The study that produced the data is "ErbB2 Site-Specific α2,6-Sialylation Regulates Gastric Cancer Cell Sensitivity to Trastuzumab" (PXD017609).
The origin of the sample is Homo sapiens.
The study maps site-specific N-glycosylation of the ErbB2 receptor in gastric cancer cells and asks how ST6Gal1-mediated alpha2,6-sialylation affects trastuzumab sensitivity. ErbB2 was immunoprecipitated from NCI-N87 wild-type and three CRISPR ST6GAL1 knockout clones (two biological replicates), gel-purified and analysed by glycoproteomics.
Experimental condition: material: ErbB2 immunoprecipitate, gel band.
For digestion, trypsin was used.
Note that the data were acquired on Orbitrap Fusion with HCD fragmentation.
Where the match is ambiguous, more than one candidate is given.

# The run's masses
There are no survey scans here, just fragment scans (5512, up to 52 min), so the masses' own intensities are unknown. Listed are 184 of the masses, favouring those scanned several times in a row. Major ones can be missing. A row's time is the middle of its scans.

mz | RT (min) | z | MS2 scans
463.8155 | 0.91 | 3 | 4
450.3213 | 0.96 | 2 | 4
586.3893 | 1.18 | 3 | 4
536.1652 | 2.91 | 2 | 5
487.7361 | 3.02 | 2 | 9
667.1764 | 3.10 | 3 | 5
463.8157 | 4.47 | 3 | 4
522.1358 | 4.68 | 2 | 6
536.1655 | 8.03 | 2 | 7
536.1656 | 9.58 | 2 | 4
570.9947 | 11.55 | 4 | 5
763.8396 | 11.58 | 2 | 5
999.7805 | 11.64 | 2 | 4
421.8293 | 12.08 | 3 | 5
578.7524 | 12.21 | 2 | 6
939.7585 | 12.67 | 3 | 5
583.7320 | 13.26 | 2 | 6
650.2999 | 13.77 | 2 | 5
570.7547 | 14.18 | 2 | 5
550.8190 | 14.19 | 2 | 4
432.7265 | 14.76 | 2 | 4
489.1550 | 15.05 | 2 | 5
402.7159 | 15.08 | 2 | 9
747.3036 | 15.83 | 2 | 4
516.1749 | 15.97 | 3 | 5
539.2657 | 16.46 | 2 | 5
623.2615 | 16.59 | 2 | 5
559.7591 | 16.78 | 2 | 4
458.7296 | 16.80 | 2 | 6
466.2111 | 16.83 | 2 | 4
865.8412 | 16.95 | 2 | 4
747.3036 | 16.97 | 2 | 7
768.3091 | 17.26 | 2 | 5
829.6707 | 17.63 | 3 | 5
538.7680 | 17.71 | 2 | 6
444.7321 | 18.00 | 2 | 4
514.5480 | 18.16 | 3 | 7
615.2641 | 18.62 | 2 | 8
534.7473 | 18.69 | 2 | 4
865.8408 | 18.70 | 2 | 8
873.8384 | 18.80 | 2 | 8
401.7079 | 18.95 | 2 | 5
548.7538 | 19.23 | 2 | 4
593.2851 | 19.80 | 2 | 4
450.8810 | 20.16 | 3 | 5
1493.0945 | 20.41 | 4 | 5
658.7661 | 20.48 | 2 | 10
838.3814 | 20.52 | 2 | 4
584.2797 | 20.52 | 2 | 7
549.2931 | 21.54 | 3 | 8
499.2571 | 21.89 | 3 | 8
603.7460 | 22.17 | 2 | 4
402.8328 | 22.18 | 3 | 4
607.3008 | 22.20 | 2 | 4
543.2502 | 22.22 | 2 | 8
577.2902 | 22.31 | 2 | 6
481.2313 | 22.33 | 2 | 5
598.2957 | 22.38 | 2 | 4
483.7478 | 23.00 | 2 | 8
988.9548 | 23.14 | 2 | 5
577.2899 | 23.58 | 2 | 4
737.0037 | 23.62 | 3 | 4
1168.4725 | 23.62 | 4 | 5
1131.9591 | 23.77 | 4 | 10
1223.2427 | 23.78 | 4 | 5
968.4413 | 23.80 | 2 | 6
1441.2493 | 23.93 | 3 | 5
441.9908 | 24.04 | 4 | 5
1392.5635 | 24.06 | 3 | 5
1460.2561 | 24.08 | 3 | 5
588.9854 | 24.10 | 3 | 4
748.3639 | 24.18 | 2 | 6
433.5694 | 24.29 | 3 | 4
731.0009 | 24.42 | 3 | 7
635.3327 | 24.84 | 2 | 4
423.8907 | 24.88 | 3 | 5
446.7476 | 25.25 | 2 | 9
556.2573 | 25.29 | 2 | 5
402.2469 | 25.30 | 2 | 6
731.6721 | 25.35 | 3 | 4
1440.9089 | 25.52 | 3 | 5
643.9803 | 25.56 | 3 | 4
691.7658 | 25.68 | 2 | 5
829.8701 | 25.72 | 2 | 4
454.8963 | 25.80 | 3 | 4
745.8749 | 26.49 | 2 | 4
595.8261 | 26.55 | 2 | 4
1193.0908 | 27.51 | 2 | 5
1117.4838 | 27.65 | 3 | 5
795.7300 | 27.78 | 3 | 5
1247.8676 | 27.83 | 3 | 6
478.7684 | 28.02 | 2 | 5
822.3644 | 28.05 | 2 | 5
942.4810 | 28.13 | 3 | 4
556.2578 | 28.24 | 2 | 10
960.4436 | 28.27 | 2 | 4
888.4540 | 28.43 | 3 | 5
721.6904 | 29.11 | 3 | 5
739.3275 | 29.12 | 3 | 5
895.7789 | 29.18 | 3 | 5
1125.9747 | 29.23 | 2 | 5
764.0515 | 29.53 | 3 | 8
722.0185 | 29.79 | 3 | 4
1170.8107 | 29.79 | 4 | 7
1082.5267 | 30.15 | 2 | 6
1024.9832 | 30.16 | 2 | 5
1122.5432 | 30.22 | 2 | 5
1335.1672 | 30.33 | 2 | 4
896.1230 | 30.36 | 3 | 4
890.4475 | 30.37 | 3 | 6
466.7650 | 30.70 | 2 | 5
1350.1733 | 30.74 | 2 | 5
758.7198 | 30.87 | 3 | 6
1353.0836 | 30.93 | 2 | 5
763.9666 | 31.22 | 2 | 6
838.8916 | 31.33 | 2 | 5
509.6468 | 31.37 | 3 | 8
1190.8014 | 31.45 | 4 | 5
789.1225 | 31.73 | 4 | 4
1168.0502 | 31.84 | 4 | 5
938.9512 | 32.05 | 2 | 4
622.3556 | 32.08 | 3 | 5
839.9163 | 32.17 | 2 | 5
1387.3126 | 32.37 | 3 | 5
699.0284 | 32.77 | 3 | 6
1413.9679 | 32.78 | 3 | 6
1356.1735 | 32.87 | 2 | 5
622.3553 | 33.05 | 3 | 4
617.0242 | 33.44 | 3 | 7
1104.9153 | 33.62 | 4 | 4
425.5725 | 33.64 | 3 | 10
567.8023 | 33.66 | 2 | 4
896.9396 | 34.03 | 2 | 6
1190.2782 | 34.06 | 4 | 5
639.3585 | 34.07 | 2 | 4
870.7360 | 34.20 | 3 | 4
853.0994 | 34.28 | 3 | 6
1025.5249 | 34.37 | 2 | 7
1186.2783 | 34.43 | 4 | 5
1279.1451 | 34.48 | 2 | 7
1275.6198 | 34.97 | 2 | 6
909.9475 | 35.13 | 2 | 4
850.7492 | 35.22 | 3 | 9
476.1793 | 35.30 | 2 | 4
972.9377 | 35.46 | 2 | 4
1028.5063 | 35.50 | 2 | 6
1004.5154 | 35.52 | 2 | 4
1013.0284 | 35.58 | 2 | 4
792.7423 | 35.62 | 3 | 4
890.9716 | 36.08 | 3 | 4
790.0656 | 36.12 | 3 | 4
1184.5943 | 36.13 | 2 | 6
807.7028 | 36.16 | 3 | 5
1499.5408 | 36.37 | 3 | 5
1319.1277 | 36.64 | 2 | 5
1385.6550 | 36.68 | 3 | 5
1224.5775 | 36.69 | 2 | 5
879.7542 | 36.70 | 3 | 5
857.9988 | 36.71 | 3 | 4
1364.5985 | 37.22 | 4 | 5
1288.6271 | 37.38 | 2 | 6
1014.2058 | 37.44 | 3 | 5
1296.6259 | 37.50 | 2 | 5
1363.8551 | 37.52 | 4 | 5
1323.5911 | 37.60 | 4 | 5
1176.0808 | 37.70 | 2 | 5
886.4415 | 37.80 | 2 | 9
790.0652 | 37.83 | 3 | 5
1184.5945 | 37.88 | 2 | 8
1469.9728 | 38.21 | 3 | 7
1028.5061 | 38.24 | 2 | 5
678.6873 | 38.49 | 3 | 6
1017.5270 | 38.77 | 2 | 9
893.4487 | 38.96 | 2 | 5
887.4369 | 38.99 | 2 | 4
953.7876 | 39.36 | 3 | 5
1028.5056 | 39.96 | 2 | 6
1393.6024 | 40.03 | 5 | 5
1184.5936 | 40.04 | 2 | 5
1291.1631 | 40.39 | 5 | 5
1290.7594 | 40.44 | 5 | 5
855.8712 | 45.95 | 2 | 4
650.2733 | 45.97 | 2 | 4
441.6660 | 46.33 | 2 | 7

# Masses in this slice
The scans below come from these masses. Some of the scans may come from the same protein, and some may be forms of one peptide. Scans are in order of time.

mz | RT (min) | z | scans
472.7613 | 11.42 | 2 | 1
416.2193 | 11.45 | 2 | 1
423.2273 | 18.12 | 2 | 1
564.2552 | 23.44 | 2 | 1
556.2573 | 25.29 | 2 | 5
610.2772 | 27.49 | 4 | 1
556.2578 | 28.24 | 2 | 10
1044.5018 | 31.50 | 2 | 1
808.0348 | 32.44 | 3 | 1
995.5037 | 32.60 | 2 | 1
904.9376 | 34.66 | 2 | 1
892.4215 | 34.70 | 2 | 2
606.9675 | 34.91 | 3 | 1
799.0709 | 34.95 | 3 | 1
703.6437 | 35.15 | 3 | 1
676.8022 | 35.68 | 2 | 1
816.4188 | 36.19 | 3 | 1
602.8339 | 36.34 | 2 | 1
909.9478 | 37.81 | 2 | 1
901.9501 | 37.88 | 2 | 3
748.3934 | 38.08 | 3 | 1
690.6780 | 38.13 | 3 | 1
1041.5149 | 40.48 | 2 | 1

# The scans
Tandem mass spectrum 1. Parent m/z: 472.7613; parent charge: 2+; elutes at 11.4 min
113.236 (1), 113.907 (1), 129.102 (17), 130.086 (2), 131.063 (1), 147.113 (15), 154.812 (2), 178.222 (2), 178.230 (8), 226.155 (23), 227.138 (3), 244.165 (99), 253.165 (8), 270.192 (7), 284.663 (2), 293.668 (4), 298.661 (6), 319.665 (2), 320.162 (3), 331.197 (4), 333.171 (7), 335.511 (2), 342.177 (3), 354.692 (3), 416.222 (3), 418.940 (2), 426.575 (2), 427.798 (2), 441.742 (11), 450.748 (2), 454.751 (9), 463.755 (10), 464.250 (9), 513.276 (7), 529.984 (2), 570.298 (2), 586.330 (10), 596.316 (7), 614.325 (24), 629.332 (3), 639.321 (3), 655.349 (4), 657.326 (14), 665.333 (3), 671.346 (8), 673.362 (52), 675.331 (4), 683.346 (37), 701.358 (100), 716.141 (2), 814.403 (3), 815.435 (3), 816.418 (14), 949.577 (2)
Sequence: LRENTSPK, probability 99%
Matched peaks: 129.102 is y1-H2O, 130.086 is y1-NH3, 147.113 is y1, 226.155 is y2-H2O, 227.138 is y2-NH3, 244.165 is y2, 253.165 is b2-NH3, 270.192 is b2, 298.661 is b5-H2O 2+, 331.197 is y3, 342.177 is b6-H2O 2+, 416.222 is y7 2+, 463.755 is p-H2O 2+, 464.250 is p-NH3 2+, 513.276 is b4, 586.330 is a5, 596.316 is b5-H2O, 614.325 is b5, 657.326 is y6-H2O, 673.362 is a6, 675.331 is y6, 683.346 is b6-H2O, 701.358 is b6, 814.403 is y7-NH3

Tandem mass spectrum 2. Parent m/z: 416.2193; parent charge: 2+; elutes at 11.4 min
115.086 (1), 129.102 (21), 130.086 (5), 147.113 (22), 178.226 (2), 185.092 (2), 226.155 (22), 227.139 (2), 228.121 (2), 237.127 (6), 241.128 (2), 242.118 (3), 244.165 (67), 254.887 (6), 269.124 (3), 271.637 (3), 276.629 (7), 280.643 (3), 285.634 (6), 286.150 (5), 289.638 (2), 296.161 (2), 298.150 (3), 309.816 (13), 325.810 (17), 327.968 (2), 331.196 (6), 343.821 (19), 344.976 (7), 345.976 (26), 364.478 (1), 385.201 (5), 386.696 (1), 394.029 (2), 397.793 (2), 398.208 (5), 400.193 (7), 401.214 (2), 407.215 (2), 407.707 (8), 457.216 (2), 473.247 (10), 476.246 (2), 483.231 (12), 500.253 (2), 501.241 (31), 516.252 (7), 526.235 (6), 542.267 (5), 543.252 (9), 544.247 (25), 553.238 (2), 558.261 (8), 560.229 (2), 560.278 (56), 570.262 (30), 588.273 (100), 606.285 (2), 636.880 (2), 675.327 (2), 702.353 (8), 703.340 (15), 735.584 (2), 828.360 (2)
Against scan 1, this peptide measures about 113.08 Da lighter. The peaks in common include scan 1's y1, y2, y3 and y6. Shifted by that mass: scan 1's b4 to 400.193 (b3 here), b5 to 501.241 (b4 here), b6 to 588.273 (b5 here).
Sequence: RENTSPK, probability 99%
Matched peaks: 129.102 is y1-H2O, 130.086 is y1-NH3, 147.113 is y1, 185.092 is internal SP, 226.155 is y2-H2O, 227.139 is y2-NH3, 242.118 is b4-H2O 2+, 244.165 is y2, 269.124 is b2-NH3, 285.634 is b5-H2O 2+, 286.150 is b2, 331.196 is y3, 400.193 is b3, 407.215 is p-H2O 2+, 407.707 is p-NH3 2+, 473.247 is a4, 483.231 is b4-H2O, 501.241 is b4, 560.278 is a5, 570.262 is b5-H2O, 588.273 is b5, 675.327 is y6

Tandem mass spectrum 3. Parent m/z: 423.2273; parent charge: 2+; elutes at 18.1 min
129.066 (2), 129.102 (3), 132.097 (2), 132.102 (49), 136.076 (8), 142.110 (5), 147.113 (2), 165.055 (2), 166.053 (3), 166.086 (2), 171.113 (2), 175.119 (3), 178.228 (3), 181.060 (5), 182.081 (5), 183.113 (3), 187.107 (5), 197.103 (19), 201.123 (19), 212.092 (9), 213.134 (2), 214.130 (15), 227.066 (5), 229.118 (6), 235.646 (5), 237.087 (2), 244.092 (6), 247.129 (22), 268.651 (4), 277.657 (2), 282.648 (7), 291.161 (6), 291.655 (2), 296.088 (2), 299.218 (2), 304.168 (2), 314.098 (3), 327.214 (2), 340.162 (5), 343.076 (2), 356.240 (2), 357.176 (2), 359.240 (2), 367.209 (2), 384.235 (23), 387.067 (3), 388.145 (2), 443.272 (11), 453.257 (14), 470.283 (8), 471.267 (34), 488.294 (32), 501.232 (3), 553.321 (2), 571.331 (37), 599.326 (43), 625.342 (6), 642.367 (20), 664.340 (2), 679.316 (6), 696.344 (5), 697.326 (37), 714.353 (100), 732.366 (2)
Sequence: GRLGSQDL, probability 99%
Matched peaks: 132.102 is y1, 171.113 is internal LG, 197.103 is b2-NH3, 214.130 is b2, 229.118 is y2-H2O, 244.092 is internal QD, 247.129 is y2, 291.161 is b6-H2O 2+, 291.655 is b6-NH3 2+, 299.218 is a3, 327.214 is b3, 356.240 is a4, 357.176 is y3-H2O, 367.209 is b4-NH3, 384.235 is b4, 388.145 is internal GSQD, 443.272 is a5, 453.257 is b5-H2O, 471.267 is b5, 501.232 is y5-H2O, 571.331 is a6, 599.326 is b6, 696.344 is b7-H2O, 697.326 is b7-NH3, 714.353 is b7

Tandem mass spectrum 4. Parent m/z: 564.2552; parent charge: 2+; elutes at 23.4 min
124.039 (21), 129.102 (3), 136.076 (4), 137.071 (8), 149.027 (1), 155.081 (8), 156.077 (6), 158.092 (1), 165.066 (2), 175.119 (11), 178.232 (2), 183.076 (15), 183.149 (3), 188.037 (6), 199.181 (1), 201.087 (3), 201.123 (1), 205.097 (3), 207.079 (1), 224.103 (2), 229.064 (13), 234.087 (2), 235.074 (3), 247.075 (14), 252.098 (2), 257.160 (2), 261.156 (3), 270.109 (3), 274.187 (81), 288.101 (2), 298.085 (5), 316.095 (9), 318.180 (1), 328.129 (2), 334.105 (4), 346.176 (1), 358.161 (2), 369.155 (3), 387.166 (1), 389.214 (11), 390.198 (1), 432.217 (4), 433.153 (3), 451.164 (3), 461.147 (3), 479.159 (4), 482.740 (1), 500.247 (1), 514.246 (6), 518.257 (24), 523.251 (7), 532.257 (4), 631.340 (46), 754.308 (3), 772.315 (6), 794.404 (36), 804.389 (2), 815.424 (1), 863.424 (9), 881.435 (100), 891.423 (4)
Sequence: (ac)-GM(ox)SYLEDVR, probability 90%
Matched peaks: 136.076 is imm. Y, 158.092 is y1-NH3, 175.119 is y1, 183.076 is b2-CH4SO, 207.079 is internal M(ox)S-CO, 229.064 is b2-H2O, 235.074 is internal M(ox)S, 247.075 is b2, 257.160 is y2-NH3, 270.109 is b3-CH4SO, 274.187 is y2, 316.095 is b3-H2O, 334.105 is b3, 358.161 is internal LED, 389.214 is y3, 432.217 is y7-H2O 2+, 479.159 is b4-H2O, 500.247 is y4-H2O, 518.257 is y4, 532.257 is p-CH4SO 2+, 631.340 is y5, 794.404 is y6, 863.424 is y7-H2O, 881.435 is y7

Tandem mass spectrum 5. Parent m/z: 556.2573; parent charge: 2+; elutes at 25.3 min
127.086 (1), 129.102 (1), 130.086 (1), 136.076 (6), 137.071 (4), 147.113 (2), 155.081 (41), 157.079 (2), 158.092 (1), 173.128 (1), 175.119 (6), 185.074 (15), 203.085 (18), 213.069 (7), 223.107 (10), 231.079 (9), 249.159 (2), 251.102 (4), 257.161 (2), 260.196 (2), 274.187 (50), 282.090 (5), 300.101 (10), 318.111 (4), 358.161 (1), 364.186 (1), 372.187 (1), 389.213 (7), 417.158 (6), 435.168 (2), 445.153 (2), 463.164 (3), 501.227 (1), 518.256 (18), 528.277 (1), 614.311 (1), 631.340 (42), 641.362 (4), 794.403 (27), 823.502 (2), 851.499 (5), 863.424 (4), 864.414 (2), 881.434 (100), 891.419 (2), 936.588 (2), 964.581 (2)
Compared with scan 4, the neutral mass is about 16.00 Da lighter. Recurring here: scan 4's y1, y2, y3, y4, y5, y6 and y7. Moved by the same mass: scan 4's b2 to 231.079, b3 to 318.111.
Sequence: (ac)-GMSYLEDVR, probability 85%
Matched peaks: 136.076 is imm. Y, 158.092 is y1-NH3, 175.119 is y1, 203.085 is a2, 213.069 is b2-H2O, 223.107 is internal SY-CO, 231.079 is b2, 251.102 is internal SY, 257.161 is y2-NH3, 274.187 is y2, 300.101 is b3-H2O, 318.111 is b3, 358.161 is internal LED, 364.186 is internal SYL, 372.187 is y3-NH3, 389.213 is y3, 463.164 is b4-H2O, 501.227 is y4-NH3, 518.256 is y4, 614.311 is y5-NH3, 631.340 is y5, 794.403 is y6, 863.424 is y7-H2O, 864.414 is y7-NH3, 881.434 is y7

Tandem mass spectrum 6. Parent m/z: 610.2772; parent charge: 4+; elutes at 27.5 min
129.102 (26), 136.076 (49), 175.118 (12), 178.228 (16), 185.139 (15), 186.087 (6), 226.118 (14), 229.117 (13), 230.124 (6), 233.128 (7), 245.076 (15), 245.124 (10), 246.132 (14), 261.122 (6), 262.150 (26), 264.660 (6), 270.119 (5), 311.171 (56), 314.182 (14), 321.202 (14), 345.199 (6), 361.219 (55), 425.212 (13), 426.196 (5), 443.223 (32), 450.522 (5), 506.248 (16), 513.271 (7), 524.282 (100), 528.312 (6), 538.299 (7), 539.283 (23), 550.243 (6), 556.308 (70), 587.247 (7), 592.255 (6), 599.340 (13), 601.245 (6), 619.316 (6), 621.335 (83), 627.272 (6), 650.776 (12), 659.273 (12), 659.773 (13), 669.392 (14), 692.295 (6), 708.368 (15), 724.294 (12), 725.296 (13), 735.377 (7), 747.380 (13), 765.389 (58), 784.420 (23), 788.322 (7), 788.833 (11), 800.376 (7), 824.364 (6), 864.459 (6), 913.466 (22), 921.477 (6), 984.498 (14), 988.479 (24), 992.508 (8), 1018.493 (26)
Sequence: unidentified

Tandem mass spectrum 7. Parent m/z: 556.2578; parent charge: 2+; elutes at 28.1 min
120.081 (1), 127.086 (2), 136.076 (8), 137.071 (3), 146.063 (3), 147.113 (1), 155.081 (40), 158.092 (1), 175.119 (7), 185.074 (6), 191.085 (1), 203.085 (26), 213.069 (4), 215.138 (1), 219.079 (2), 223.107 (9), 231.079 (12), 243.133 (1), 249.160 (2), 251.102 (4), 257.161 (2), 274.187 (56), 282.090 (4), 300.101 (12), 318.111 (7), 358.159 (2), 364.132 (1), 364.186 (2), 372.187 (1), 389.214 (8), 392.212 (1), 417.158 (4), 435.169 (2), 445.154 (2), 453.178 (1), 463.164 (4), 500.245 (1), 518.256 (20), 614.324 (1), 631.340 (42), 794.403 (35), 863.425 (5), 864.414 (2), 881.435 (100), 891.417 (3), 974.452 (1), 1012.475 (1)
The same precursor as scan 5, but 3 min later. Shared peaks include that scan's b3, y1, y2, y3, y4, y5, y6 and y7.
Sequence: (ac)-GMSYLEDVR, probability 85%
Matched peaks: 136.076 is imm. Y, 158.092 is y1-NH3, 175.119 is y1, 191.085 is internal MS-CO, 203.085 is a2, 213.069 is b2-H2O, 215.138 is internal LE-CO, 219.079 is internal MS, 223.107 is internal SY-CO, 231.079 is b2, 243.133 is internal LE, 251.102 is internal SY, 257.161 is y2-NH3, 274.187 is y2, 300.101 is b3-H2O, 318.111 is b3, 358.159 is internal LED, 364.186 is internal SYL, 372.187 is y3-NH3, 389.214 is y3, 463.164 is b4-H2O, 500.245 is y4-H2O, 518.256 is y4, 631.340 is y5, 794.403 is y6, 863.425 is y7-H2O, 864.414 is y7-NH3, 881.435 is y7, 1012.475 is y8

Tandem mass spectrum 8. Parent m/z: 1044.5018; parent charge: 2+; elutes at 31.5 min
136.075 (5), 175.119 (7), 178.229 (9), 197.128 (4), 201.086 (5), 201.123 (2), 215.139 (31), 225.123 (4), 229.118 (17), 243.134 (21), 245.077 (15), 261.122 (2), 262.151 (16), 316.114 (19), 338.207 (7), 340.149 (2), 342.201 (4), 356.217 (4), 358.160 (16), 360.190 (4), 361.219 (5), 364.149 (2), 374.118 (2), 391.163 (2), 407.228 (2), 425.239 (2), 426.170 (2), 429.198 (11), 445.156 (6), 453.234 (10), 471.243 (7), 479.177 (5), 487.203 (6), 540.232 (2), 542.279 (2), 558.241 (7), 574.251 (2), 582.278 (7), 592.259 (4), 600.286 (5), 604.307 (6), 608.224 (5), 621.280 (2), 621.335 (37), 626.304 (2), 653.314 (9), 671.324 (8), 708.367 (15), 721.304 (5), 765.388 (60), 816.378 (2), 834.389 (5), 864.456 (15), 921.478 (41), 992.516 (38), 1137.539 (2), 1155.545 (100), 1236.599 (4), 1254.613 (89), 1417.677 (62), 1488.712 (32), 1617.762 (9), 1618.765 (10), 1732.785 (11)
Sequence: EILDEAYVM(diox)AGVGSPYVSR, probability 90%
Matched peaks: 136.075 is imm. Y, 175.119 is y1, 201.086 is internal EA, 201.123 is internal LD-CO, 215.139 is a2, 225.123 is b2-H2O, 229.118 is internal LD, 243.134 is b2, 245.077 is internal DE, 261.122 is internal PY, 262.151 is y2, 316.114 is internal DEA, 338.207 is b3-H2O, 340.149 is internal LDE-H2O, 342.201 is internal ILD, 356.217 is b3, 358.160 is internal LDE, 360.190 is internal PYV, 361.219 is y3, 364.149 is internal EAY, 391.163 is internal VM(diox)AG, 426.170 is internal YVM(diox), 429.198 is internal LDEA, 453.234 is b4-H2O, 471.243 is b4, 479.177 is internal DEAY, 582.278 is b5-H2O, 600.286 is b5, 604.307 is y5-NH3, 621.335 is y5, 653.314 is b6-H2O, 671.324 is b6, 708.367 is y6, 765.388 is y7, 816.378 is b7-H2O, 834.389 is b7, 864.456 is y8, 921.478 is y9, 992.516 is y10, 1137.539 is y11-H2O, 1155.545 is y11, 1236.599 is y12-H2O, 1254.613 is y12, 1417.677 is y13, 1488.712 is y14, 1617.762 is y15, 1618.765 is y15 13C, 1732.785 is y16

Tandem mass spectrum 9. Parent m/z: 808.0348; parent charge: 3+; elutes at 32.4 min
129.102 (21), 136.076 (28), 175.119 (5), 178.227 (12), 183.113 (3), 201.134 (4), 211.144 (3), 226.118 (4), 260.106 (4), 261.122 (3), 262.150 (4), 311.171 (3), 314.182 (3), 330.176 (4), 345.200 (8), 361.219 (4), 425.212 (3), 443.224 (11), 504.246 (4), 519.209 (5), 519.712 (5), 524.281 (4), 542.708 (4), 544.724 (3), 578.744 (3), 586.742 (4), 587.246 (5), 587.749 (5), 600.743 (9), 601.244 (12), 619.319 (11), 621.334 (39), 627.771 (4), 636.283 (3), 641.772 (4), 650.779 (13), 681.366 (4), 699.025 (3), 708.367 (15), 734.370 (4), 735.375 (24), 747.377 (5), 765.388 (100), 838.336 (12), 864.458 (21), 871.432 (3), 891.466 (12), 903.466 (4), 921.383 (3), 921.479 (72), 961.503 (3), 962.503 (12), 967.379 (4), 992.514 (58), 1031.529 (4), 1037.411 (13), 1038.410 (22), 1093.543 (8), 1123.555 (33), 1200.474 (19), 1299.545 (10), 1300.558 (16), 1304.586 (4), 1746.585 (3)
Relative to scan 8, the neutral mass is about 334.09 Da heavier. Recurring here: that scan's y2, y3, y5, y6, y7, y8, y9 and y10.
Sequence: ANKEILDEAYVMAGVGSPYVSR and an iron(III) ion in place of three protons (+52.911 Da), position not fixed by the fragments, probability 90%
Matched peaks: 136.076 is imm. Y, 175.119 is y1, 260.106 is internal MAG, 261.122 is internal PY, 262.150 is y2, 311.171 is y5 2+, 314.182 is b3, 361.219 is y3, 425.212 is b4-H2O, 443.224 is b4, 519.209 is b9 2+, 519.712 is b9 2+ 13C, 524.281 is y4, 600.743 is b10 2+, 601.244 is b10 2+ 13C, 621.334 is y5, 708.367 is y6, 747.377 is y7-H2O, 765.388 is y7, 864.458 is y8, 903.466 is y9-H2O, 921.479 is y9, 992.514 is y10, 1037.411 is b9, 1123.555 is y11, 1200.474 is b10, 1299.545 is b11

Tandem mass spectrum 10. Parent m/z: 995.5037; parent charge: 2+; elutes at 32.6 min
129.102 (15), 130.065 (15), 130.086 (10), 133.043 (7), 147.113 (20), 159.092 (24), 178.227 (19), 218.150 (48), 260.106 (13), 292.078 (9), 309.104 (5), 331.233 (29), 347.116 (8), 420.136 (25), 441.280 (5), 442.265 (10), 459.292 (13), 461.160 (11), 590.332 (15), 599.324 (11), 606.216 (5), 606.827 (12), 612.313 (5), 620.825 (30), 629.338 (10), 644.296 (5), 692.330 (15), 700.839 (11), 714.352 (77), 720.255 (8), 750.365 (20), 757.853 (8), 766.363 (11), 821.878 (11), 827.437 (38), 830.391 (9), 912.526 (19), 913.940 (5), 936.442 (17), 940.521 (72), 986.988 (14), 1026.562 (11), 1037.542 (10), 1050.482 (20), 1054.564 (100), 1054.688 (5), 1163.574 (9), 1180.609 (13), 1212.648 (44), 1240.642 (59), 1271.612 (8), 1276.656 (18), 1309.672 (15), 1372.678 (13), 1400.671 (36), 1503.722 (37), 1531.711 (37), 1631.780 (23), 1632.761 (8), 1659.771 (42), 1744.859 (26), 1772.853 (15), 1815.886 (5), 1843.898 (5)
Compared with scan 3, this peptide measures about 1144.55 Da heavier. Shared peaks include scan 3's b6 and b7. Shifted by that mass: that scan's y1 to 1276.656 (y10 here).
Sequence: GRLGSQDLLNWC(cam)MQIAK, probability 99%
Matched peaks: 129.102 is y1-H2O, 130.086 is y1-NH3, 133.043 is imm. C(cam), 147.113 is y1, 159.092 is imm. W, 218.150 is y2, 260.106 is internal MQ, 292.078 is internal C(cam)M, 331.233 is y3, 347.116 is internal WC(cam), 420.136 is internal C(cam)MQ, 441.280 is y4-H2O, 442.265 is y4-NH3, 459.292 is y4, 461.160 is internal NWC(cam), 590.332 is y5, 599.324 is b6, 606.216 is internal WC(cam)MQ, 612.313 is b11-NH3 2+, 620.825 is b11 2+, 692.330 is b12-NH3 2+, 700.839 is b12 2+, 714.352 is b7, 750.365 is y6, 757.853 is b13-NH3 2+, 766.363 is b13 2+, 821.878 is b14-NH3 2+, 827.437 is b8, 830.391 is b14 2+, 912.526 is a9, 913.940 is b16-NH3 2+, 936.442 is y7, 940.521 is b9, 986.988 is p-NH3 2+, 1026.562 is a10, 1037.542 is b10-NH3, 1050.482 is y8, 1054.564 is b10, 1163.574 is y9, 1212.648 is a11, 1240.642 is b11, 1276.656 is y10, 1372.678 is a12, 1400.671 is b12, 1503.722 is a13, 1531.711 is b13, 1631.780 is a14, 1659.771 is b14, 1744.859 is a15, 1772.853 is b15, 1815.886 is a16, 1843.898 is b16

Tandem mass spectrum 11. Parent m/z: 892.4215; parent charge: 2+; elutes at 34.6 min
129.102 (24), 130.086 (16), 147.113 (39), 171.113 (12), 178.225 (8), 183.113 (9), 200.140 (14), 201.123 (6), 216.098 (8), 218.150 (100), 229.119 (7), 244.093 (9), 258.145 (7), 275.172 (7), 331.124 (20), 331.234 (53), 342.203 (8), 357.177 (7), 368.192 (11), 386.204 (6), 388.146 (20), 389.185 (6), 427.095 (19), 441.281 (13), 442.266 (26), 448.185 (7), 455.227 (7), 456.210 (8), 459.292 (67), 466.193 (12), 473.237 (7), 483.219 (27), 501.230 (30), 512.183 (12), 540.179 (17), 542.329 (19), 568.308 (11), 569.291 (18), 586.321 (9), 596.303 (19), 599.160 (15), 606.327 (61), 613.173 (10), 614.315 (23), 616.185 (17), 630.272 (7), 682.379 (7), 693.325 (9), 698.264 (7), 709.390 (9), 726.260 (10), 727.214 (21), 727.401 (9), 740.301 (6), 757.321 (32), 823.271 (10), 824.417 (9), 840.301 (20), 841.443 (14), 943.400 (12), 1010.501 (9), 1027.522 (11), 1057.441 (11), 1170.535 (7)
Relative to scan 10, the neutral mass is about 206.16 Da lighter. The peaks in common include that scan's y1, y2, y3 and y4.
Sequence: LGSQDLLNWC(triox)M(ox)QIAK, probability 90%
Matched peaks: 129.102 is y1-H2O, 130.086 is y1-NH3, 147.113 is y1, 171.113 is b2, 200.140 is y2-H2O, 201.123 is y2-NH3, 216.098 is internal SQ, 218.150 is y2, 229.119 is internal DL, 244.093 is internal QD, 258.145 is b3, 331.124 is internal SQD, 331.234 is y3, 342.203 is internal DLL, 357.177 is internal QDL, 368.192 is b4-H2O, 386.204 is b4, 388.146 is internal GSQD, 389.185 is internal M(ox)QI, 427.095 is internal C(triox)M(ox)Q, 441.281 is y4-H2O, 442.266 is y4-NH3, 459.292 is y4, 473.237 is a5, 483.219 is b5-H2O, 501.230 is b5, 540.179 is internal C(triox)M(ox)QI, 542.329 is y5-CH4SO, 586.321 is a6, 596.303 is b6-H2O, 599.160 is internal NWC(triox)M(ox), 606.327 is y5, 613.173 is internal WC(triox)M(ox)Q, 614.315 is b6, 693.325 is y6-CH4SO, 709.390 is b7-H2O, 727.401 is b7, 740.301 is y6-NH3, 757.321 is y6, 824.417 is b8-NH3, 841.443 is b8, 943.400 is y7, 1010.501 is b9-NH3, 1027.522 is b9, 1057.441 is y8, 1170.535 is y9

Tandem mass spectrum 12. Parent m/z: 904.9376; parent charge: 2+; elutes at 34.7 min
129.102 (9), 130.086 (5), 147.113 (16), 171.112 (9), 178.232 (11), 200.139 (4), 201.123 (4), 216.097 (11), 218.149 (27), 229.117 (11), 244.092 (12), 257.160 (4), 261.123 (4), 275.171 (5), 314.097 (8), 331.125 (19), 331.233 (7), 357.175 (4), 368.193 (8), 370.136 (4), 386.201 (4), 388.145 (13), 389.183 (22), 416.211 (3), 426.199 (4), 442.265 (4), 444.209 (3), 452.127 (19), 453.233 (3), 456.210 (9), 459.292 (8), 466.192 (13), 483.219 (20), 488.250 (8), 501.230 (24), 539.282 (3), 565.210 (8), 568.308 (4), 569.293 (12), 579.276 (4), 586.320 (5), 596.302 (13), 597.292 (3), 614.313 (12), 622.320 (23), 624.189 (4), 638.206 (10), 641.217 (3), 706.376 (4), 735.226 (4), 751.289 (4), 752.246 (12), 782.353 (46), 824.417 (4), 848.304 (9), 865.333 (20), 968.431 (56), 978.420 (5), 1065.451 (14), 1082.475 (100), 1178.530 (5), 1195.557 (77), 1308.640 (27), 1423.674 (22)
Relative to scan 10, this peptide measures about 181.13 Da lighter. Shared peaks include scan 10's y1, y2, y3 and y4.
Sequence: LGSQDLLNWC(cam)M(diox)QIAK, probability 90%
Matched peaks: 129.102 is y1-H2O, 130.086 is y1-NH3, 147.113 is y1, 171.112 is b2, 200.139 is y2-H2O, 201.123 is y2-NH3, 216.097 is internal SQ, 218.149 is y2, 229.117 is internal DL, 244.092 is internal QD, 331.125 is internal SQD, 331.233 is y3, 357.175 is internal QDL, 368.193 is b4-H2O, 386.201 is b4, 388.145 is internal GSQD, 442.265 is y4-NH3, 444.209 is internal SQDL, 452.127 is internal C(cam)M(diox)Q, 459.292 is y4, 483.219 is b5-H2O, 501.230 is b5, 565.210 is internal C(cam)M(diox)QI, 586.320 is a6, 596.302 is b6-H2O, 597.292 is b6-NH3, 614.313 is b6, 622.320 is y5, 624.189 is internal NWC(cam)M(diox), 638.206 is internal WC(cam)M(diox)Q, 782.353 is y6, 824.417 is b8-NH3, 968.431 is y7, 1065.451 is y8-NH3, 1082.475 is y8, 1178.530 is y9-NH3, 1195.557 is y9, 1308.640 is y10, 1423.674 is y11

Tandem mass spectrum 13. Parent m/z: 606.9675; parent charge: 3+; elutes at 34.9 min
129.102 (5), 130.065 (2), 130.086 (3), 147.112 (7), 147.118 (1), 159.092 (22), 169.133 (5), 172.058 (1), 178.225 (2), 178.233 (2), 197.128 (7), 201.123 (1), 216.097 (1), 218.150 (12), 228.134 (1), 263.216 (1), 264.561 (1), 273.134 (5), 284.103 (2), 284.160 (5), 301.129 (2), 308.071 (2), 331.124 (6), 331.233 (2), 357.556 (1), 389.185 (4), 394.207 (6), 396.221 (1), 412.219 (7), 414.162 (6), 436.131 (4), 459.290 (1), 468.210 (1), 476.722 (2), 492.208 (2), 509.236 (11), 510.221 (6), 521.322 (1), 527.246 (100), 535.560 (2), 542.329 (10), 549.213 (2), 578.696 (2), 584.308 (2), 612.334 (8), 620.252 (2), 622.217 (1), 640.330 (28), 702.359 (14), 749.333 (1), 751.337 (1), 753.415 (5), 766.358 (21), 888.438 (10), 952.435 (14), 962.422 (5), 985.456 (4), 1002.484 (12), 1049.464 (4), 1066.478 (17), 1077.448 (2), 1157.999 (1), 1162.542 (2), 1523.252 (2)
Compared with scan 11, this peptide measures about 35.05 Da heavier. The peaks in common include scan 11's y1, y2, y3 and y4.
Sequence: (+26)-LGSQDLLNWC(cam)M(ox)QIAK, probability 85%
Matched peaks: 129.102 is y1-H2O, 130.086 is y1-NH3, 147.112 is y1, 159.092 is imm. W, 169.133 is a2, 197.128 is b2, 201.123 is y2-NH3, 216.097 is internal SQ, 218.150 is y2, 228.134 is internal LN, 273.134 is internal NW-CO, 284.160 is b3, 301.129 is internal NW, 308.071 is internal C(cam)M(ox), 331.124 is internal SQD, 331.233 is y3, 389.185 is internal M(ox)QI, 394.207 is b4-H2O, 412.219 is b4, 436.131 is internal C(cam)M(ox)Q, 459.290 is y4, 468.210 is y7-NH3 2+, 476.722 is y7 2+, 509.236 is b5-H2O, 510.221 is b5-NH3, 527.246 is b5, 542.329 is y5-CH4SO, 549.213 is internal C(cam)M(ox)QI, 612.334 is a6, 640.330 is b6, 702.359 is y6-CH4SO, 749.333 is y6-NH3, 753.415 is b7, 766.358 is y6, 888.438 is y7-CH4SO, 952.435 is y7, 1002.484 is y8-CH4SO, 1066.478 is y8, 1162.542 is y9-NH3

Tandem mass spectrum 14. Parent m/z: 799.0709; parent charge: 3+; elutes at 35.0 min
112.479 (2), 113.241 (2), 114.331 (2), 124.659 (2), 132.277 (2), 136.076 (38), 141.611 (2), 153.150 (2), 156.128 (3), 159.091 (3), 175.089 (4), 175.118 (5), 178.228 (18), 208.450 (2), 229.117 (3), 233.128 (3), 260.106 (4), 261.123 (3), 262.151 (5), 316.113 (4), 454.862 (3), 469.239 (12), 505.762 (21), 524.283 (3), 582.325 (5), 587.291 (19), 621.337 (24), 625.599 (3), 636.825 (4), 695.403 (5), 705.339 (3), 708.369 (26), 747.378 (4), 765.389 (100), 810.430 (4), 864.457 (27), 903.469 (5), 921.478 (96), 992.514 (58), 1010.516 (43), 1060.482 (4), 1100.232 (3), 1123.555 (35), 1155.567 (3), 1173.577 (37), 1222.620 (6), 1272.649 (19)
Relative to scan 9, this peptide measures about 26.89 Da lighter. Shared peaks include scan 9's y4, y5, y6, y7, y8, y9, y10 and y11. Moved by the same mass, divided by the ion's charge: scan 9's b9 to 1010.516, b9 2+ to 505.762, b10 to 1173.577, b10 2+ to 587.291, b11 to 1272.649.
Sequence: (+26)-ANKEILDEAYVMAGVGSPYVSR, probability 65%
Matched peaks: 136.076 is imm. Y, 175.118 is y1, 229.117 is internal LD, 233.128 is internal PY-CO, 260.106 is internal MAG, 261.123 is internal PY, 262.151 is y2, 316.113 is internal DEA, 469.239 is b4, 505.762 is b9 2+, 524.283 is y4, 582.325 is b5, 587.291 is b10 2+, 621.337 is y5, 636.825 is b11 2+, 695.403 is b6, 708.369 is y6, 747.378 is y7-H2O, 765.389 is y7, 810.430 is b7, 864.457 is y8, 903.469 is y9-H2O, 921.478 is y9, 992.514 is y10, 1010.516 is b9, 1123.555 is y11, 1155.567 is b10-H2O, 1173.577 is b10, 1222.620 is y12, 1272.649 is b11

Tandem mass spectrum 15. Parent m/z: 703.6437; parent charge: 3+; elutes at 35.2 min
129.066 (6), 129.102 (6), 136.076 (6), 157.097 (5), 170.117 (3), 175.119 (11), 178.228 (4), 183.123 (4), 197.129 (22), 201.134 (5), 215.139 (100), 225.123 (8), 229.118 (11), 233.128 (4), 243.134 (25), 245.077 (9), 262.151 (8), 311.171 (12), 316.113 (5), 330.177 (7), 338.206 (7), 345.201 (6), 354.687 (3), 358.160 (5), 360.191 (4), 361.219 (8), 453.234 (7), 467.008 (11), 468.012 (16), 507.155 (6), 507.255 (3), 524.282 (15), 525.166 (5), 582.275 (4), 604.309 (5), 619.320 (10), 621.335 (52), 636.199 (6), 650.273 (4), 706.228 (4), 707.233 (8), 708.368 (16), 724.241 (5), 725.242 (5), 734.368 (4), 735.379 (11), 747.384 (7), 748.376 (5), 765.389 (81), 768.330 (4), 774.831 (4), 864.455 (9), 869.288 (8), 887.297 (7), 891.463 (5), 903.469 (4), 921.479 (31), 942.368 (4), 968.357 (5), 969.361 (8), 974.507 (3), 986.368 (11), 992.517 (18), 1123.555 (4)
Against scan 9, this peptide measures about 313.17 Da lighter. Recurring here: scan 9's y5, y5 2+, y6, y7, y8, y9, y10 and y11. Moved by the same mass: that scan's b9 to 724.241 (b6 here), b10 to 887.297 (b7 here), b11 to 986.368 (b8 here).
Sequence: EILDEAYVMAGVGSPYVSR with an iron(III) ion in place of three protons (+52.911 Da) (unlocalised), probability 90%
Matched peaks: 129.066 is internal AG, 129.102 is internal GV-CO, 136.076 is imm. Y, 157.097 is internal GV, 175.119 is y1, 215.139 is a2, 225.123 is b2-H2O, 243.134 is b2, 262.151 is y2, 311.171 is y5 2+, 338.206 is b3-H2O, 354.687 is y6 2+, 360.191 is internal PYV, 361.219 is y3, 507.255 is y4-NH3, 524.282 is y4, 604.309 is y5-NH3, 621.335 is y5, 706.228 is b6-H2O, 708.368 is y6, 724.241 is b6, 747.384 is y7-H2O, 765.389 is y7, 864.455 is y8, 869.288 is b7-H2O, 887.297 is b7, 903.469 is y9-H2O, 921.479 is y9, 968.357 is b8-H2O, 974.507 is y10-H2O, 986.368 is b8, 992.517 is y10, 1123.555 is y11

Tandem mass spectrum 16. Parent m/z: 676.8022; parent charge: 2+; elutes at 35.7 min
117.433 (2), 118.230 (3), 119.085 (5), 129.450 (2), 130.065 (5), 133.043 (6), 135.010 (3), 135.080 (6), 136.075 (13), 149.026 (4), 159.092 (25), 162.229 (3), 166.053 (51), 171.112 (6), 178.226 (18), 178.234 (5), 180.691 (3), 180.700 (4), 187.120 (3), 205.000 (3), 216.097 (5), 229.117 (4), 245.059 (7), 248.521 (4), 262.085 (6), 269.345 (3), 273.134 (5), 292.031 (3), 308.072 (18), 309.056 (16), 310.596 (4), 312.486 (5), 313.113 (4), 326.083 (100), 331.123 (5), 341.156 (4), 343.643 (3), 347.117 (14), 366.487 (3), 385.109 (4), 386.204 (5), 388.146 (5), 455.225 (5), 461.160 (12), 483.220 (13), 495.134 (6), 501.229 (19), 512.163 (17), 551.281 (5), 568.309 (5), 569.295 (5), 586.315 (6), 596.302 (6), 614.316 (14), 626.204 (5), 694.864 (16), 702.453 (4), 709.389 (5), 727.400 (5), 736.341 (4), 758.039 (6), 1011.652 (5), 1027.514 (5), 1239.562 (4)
Compared with scan 11, this peptide measures about 431.24 Da lighter. Recurring here: scan 11's b2, b4, b5, b6, b7 and b9. Shifted by that mass: that scan's y6 to 326.083 (y2 here), y7 to 512.163 (y3 here), y8 to 626.204 (y4 here).
Sequence: LGSQDLLNWC(cam)M(ox), probability 99%
Matched peaks: 133.043 is imm. C(cam), 159.092 is imm. W, 166.053 is y1, 171.112 is b2, 216.097 is internal SQ, 229.117 is internal DL, 262.085 is y2-CH4SO, 308.072 is y2-H2O, 313.113 is internal SQD-H2O, 326.083 is y2, 331.123 is internal SQD, 347.117 is internal WC(cam), 386.204 is b4, 388.146 is internal GSQD, 461.160 is internal NWC(cam), 483.220 is b5-H2O, 501.229 is b5, 512.163 is y3, 586.315 is a6, 596.302 is b6-H2O, 614.316 is b6, 626.204 is y4, 709.389 is b7-H2O, 727.400 is b7, 1027.514 is b9

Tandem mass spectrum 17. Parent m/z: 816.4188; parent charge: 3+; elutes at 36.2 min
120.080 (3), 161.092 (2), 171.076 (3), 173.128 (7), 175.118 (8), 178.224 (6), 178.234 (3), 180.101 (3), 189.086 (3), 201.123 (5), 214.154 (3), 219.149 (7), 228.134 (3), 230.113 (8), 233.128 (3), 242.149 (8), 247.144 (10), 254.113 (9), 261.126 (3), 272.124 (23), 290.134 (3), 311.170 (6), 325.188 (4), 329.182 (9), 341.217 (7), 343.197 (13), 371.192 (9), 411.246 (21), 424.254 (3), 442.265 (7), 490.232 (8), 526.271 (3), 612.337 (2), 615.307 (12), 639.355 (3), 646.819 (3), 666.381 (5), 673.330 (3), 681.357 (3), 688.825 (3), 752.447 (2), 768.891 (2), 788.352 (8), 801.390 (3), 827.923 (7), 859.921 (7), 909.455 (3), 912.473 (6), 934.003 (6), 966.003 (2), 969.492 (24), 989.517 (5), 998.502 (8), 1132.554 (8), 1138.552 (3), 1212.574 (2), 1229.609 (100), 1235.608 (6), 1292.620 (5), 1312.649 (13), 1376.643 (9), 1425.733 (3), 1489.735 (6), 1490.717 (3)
Sequence: TSTVQLVTQLM(ox)PYGC(cam)LLDHVR, probability 99%
Matched peaks: 161.092 is a2, 171.076 is b2-H2O, 173.128 is internal TV-CO, 175.118 is y1, 189.086 is b2, 201.123 is internal TV, 214.154 is internal QL-CO, 228.134 is internal VQ, 230.113 is internal TQ, 242.149 is internal QL, 261.126 is internal LM(ox), 272.124 is b3-H2O, 290.134 is b3, 311.170 is internal TVQ-H2O, 325.188 is internal TQL-H2O, 329.182 is internal TVQ, 341.217 is internal VQL, 343.197 is internal TQL, 371.192 is b4-H2O, 411.246 is y3, 442.265 is internal TVQL, 490.232 is internal TQLM(ox), 526.271 is y4, 612.337 is b6-H2O, 615.307 is y10 2+, 639.355 is y5, 688.825 is y11 2+, 752.447 is y6, 827.923 is y14-CH4SO 2+, 859.921 is y14 2+, 909.455 is y15 2+, 912.473 is y7, 934.003 is y16-CH4SO 2+, 966.003 is y16 2+, 969.492 is y8, 1132.554 is y9, 1212.574 is y10-NH3, 1229.609 is y10, 1312.649 is y11-CH4SO, 1376.643 is y11, 1425.733 is y12-CH4SO, 1489.735 is y12

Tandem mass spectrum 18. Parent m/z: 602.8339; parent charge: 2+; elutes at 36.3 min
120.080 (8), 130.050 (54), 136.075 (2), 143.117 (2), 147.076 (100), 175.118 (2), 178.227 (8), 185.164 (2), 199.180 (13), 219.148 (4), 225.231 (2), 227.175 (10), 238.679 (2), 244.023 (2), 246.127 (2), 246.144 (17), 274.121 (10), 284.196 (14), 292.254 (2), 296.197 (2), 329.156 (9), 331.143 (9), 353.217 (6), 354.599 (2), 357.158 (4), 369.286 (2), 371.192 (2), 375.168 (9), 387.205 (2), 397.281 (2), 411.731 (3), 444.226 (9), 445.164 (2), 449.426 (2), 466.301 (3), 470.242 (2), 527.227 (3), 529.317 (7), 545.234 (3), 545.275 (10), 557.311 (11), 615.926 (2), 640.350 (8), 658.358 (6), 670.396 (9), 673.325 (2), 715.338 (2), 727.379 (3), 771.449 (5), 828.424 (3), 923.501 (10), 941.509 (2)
Sequence: LLGIC(cam)LTSTVQ, probability 99%
Matched peaks: 130.050 is y1-NH3, 147.076 is y1, 199.180 is a2, 227.175 is b2, 246.127 is internal IC(cam)-CO, 246.144 is y2, 274.121 is internal IC(cam), 284.196 is b3, 331.143 is internal GIC(cam), 357.158 is internal C(cam)LT-H2O, 369.286 is a4, 375.168 is internal C(cam)LT, 387.205 is internal IC(cam)L, 397.281 is b4, 444.226 is internal LGIC(cam), 529.317 is a5, 557.311 is b5, 670.396 is b6, 771.449 is b7, 941.509 is b9-H2O

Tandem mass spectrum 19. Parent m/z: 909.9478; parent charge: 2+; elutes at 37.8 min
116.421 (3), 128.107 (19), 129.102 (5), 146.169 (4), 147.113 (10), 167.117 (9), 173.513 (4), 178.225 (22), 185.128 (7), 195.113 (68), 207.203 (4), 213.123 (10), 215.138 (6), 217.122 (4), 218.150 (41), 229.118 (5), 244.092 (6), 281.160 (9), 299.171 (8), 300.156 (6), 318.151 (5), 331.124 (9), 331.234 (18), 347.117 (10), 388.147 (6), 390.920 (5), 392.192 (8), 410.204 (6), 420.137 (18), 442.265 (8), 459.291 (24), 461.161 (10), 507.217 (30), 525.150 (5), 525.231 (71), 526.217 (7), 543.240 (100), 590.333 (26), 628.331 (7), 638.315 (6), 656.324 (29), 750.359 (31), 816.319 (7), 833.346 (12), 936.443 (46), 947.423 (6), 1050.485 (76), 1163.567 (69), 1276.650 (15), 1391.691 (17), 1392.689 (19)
Compared with scan 12, this peptide measures about 10.02 Da heavier. The peaks in common include that scan's y1, y2, y3 and y4.
Sequence: (ac)-LGSQDLLNWC(cam)MQIAK, probability 70%
Matched peaks: 128.107 is a1, 129.102 is y1-H2O, 147.113 is y1, 185.128 is a2, 195.113 is b2-H2O, 213.123 is b2, 218.150 is y2, 229.118 is internal DL, 244.092 is internal QD, 300.156 is b3, 331.124 is internal SQD, 331.234 is y3, 347.117 is internal WC(cam), 388.147 is internal GSQD, 410.204 is b4-H2O, 420.137 is internal C(cam)MQ, 442.265 is y4-NH3, 459.291 is y4, 461.161 is internal NWC(cam), 525.231 is b5-H2O, 526.217 is b5-NH3, 543.240 is b5, 590.333 is y5, 628.331 is a6, 638.315 is b6-H2O, 656.324 is b6, 750.359 is y6, 936.443 is y7, 1050.485 is y8, 1163.567 is y9, 1276.650 is y10, 1391.691 is y11, 1392.689 is y11 13C

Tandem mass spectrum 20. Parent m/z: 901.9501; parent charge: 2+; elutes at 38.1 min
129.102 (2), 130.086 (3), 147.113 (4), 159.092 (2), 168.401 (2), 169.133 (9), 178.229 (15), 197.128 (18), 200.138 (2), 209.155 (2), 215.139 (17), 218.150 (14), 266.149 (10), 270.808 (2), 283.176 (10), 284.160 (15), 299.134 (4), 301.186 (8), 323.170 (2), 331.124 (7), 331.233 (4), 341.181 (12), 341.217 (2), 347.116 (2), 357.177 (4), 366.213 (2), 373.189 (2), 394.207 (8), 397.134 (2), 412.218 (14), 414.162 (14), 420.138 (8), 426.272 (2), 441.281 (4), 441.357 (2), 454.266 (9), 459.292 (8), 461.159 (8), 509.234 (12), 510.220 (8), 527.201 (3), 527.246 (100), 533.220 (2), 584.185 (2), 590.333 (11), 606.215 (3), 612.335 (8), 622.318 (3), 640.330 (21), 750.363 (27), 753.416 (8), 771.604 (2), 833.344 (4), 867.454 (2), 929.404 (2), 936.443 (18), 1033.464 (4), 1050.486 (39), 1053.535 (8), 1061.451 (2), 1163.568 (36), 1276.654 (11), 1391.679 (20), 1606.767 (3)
Compared with scan 13, this peptide measures about 16.00 Da lighter. Recurring here: that scan's b4, b5, b6, b7, y1, y2, y3 and y4. Moved by the same mass: scan 13's y6 to 750.363, y7 to 936.443, y8 to 1050.486.
Sequence: (+26)-LGSQDLLNWC(cam)MQIAK, probability 80%
Matched peaks: 129.102 is y1-H2O, 130.086 is y1-NH3, 147.113 is y1, 159.092 is imm. W, 169.133 is a2, 197.128 is b2, 200.138 is y2-H2O, 218.150 is y2, 266.149 is b3-H2O, 284.160 is b3, 331.124 is internal SQD, 331.233 is y3, 341.217 is internal LLN, 347.116 is internal WC(cam), 357.177 is internal QDL, 373.189 is internal MQI, 394.207 is b4-H2O, 412.218 is b4, 420.138 is internal C(cam)MQ, 441.281 is y4-H2O, 459.292 is y4, 461.159 is internal NWC(cam), 509.234 is b5-H2O, 510.220 is b5-NH3, 527.246 is b5, 533.220 is internal C(cam)MQI, 590.333 is y5, 606.215 is internal WC(cam)MQ, 612.335 is a6, 622.318 is b6-H2O, 640.330 is b6, 750.363 is y6, 753.416 is b7, 867.454 is b8, 936.443 is y7, 1033.464 is y8-NH3, 1050.486 is y8, 1053.535 is b9, 1163.568 is y9, 1276.654 is y10, 1391.679 is y11, 1606.767 is y13

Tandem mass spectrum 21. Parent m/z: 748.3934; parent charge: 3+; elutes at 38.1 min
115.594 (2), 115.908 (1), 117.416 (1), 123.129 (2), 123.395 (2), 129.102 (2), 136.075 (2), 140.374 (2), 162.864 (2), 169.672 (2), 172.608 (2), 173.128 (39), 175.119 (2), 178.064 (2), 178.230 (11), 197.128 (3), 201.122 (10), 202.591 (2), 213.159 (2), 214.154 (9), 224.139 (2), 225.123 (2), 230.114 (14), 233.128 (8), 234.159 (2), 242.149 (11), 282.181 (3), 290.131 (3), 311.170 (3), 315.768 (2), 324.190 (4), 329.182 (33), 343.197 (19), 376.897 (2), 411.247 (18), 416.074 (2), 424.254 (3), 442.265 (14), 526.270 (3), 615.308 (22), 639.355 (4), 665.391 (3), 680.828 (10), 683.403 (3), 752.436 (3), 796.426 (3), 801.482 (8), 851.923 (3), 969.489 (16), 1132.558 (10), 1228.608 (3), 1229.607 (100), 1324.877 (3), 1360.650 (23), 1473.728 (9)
Compared with scan 17, the neutral mass is about 204.08 Da lighter. The peaks in common include scan 17's y3, y4, y5, y6, y8, y9, y10 and y10 2+.
Sequence: TVQLVTQLMPYGC(cam)LLDHVR, probability 99%
Matched peaks: 136.075 is imm. Y, 173.128 is a2, 175.119 is y1, 201.122 is b2, 213.159 is internal LV, 214.154 is internal QL-CO, 230.114 is internal TQ, 242.149 is internal QL, 311.170 is b3-H2O, 329.182 is b3, 343.197 is internal TQL, 411.247 is y3, 424.254 is b4-H2O, 442.265 is b4, 526.270 is y4, 615.308 is y10 2+, 639.355 is y5, 680.828 is y11 2+, 752.436 is y6, 851.923 is y14 2+, 969.489 is y8, 1132.558 is y9, 1229.607 is y10, 1360.650 is y11, 1473.728 is y12

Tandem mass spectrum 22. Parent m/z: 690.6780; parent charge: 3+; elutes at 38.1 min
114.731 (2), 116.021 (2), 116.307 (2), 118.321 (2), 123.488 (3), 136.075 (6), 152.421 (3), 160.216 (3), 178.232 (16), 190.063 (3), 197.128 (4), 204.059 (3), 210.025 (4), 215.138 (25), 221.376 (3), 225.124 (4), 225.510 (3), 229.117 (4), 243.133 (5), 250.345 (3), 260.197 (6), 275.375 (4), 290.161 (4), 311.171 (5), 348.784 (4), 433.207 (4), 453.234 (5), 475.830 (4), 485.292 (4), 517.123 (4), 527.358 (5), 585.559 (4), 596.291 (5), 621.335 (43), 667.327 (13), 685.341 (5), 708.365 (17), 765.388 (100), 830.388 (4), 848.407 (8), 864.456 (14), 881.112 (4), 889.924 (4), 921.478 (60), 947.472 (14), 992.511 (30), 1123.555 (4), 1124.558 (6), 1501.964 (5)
Sequence: unidentified

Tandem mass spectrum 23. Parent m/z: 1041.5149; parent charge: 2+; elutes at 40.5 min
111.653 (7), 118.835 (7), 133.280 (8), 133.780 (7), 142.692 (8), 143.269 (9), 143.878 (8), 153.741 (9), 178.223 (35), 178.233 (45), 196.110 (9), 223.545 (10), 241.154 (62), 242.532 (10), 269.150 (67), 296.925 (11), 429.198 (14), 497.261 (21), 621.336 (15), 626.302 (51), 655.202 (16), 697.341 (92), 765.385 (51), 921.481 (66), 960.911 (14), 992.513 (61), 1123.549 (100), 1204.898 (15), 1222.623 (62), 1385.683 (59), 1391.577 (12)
Relative to scan 8, the neutral mass is about 5.97 Da lighter. Recurring here: that scan's y5, y7, y9 and y10.
Sequence: (+26)-EILDEAYVMAGVGSPYVSR, probability 90%
Matched peaks: 241.154 is a2, 269.150 is b2, 429.198 is internal LDEA, 497.261 is b4, 621.336 is y5, 626.302 is b5, 697.341 is b6, 765.385 is y7, 921.481 is y9, 992.513 is y10, 1123.549 is y11, 1222.623 is y12, 1385.683 is y13

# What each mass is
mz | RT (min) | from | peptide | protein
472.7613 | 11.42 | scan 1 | LRENTSPK | ERBB2
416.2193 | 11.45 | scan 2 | RENTSPK | ERBB2
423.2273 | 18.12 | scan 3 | GRLGSQDL | ERBB2
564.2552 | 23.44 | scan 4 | (ac)-GM(ox)SYLEDVR | ERBB2
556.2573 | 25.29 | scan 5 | (ac)-GMSYLEDVR | ERBB2
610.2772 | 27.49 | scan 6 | unassigned | -
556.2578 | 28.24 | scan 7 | (ac)-GMSYLEDVR | ERBB2
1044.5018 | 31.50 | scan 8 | EILDEAYVM(diox)AGVGSPYVSR | ERBB2
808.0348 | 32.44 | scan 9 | ANKEILDEAYVMAGVGSPYVSR with an iron(III) ion in place of three protons (+52.911 Da); the site is not settled | ERBB2
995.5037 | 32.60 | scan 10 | GRLGSQDLLNWC(cam)MQIAK | ERBB2
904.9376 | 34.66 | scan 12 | LGSQDLLNWC(cam)M(diox)QIAK | ERBB2
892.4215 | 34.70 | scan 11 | LGSQDLLNWC(triox)M(ox)QIAK | ERBB2
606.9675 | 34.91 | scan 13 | (+26)-LGSQDLLNWC(cam)M(ox)QIAK | ERBB2
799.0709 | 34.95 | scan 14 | (+26)-ANKEILDEAYVMAGVGSPYVSR (uncertain) | ERBB2, if the peptide is right
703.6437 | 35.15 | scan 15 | EILDEAYVMAGVGSPYVSR with an iron(III) ion in place of three protons (+52.911 Da); the site is not settled | ERBB2
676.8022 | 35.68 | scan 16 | LGSQDLLNWC(cam)M(ox) | ERBB2
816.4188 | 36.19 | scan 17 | TSTVQLVTQLM(ox)PYGC(cam)LLDHVR | ERBB2
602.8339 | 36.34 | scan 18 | LLGIC(cam)LTSTVQ | ERBB2 (or a close relative)
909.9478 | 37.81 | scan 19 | (ac)-LGSQDLLNWC(cam)MQIAK (uncertain) | ERBB2, if the peptide is right
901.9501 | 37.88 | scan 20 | (+26)-LGSQDLLNWC(cam)MQIAK (uncertain) | ERBB2, if the peptide is right
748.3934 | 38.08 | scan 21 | TVQLVTQLMPYGC(cam)LLDHVR | ERBB2
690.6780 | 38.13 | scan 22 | unassigned | -
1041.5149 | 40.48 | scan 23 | (+26)-EILDEAYVMAGVGSPYVSR | ERBB2

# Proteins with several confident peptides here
- Scans 1, 2, 3, 4, 5, 7, 8, 9, 10, 11, 12, 13, 15, 16, 17, 18, 21 and 23: 12 peptides of Receptor tyrosine-protein kinase erbB-2 (ERBB2, P04626). These scans cover residues 755-811 and 815-840 of its 1255 residues. 1 of the peptides could also come from a close relative. Scans 14, 19 and 20 may belong here too.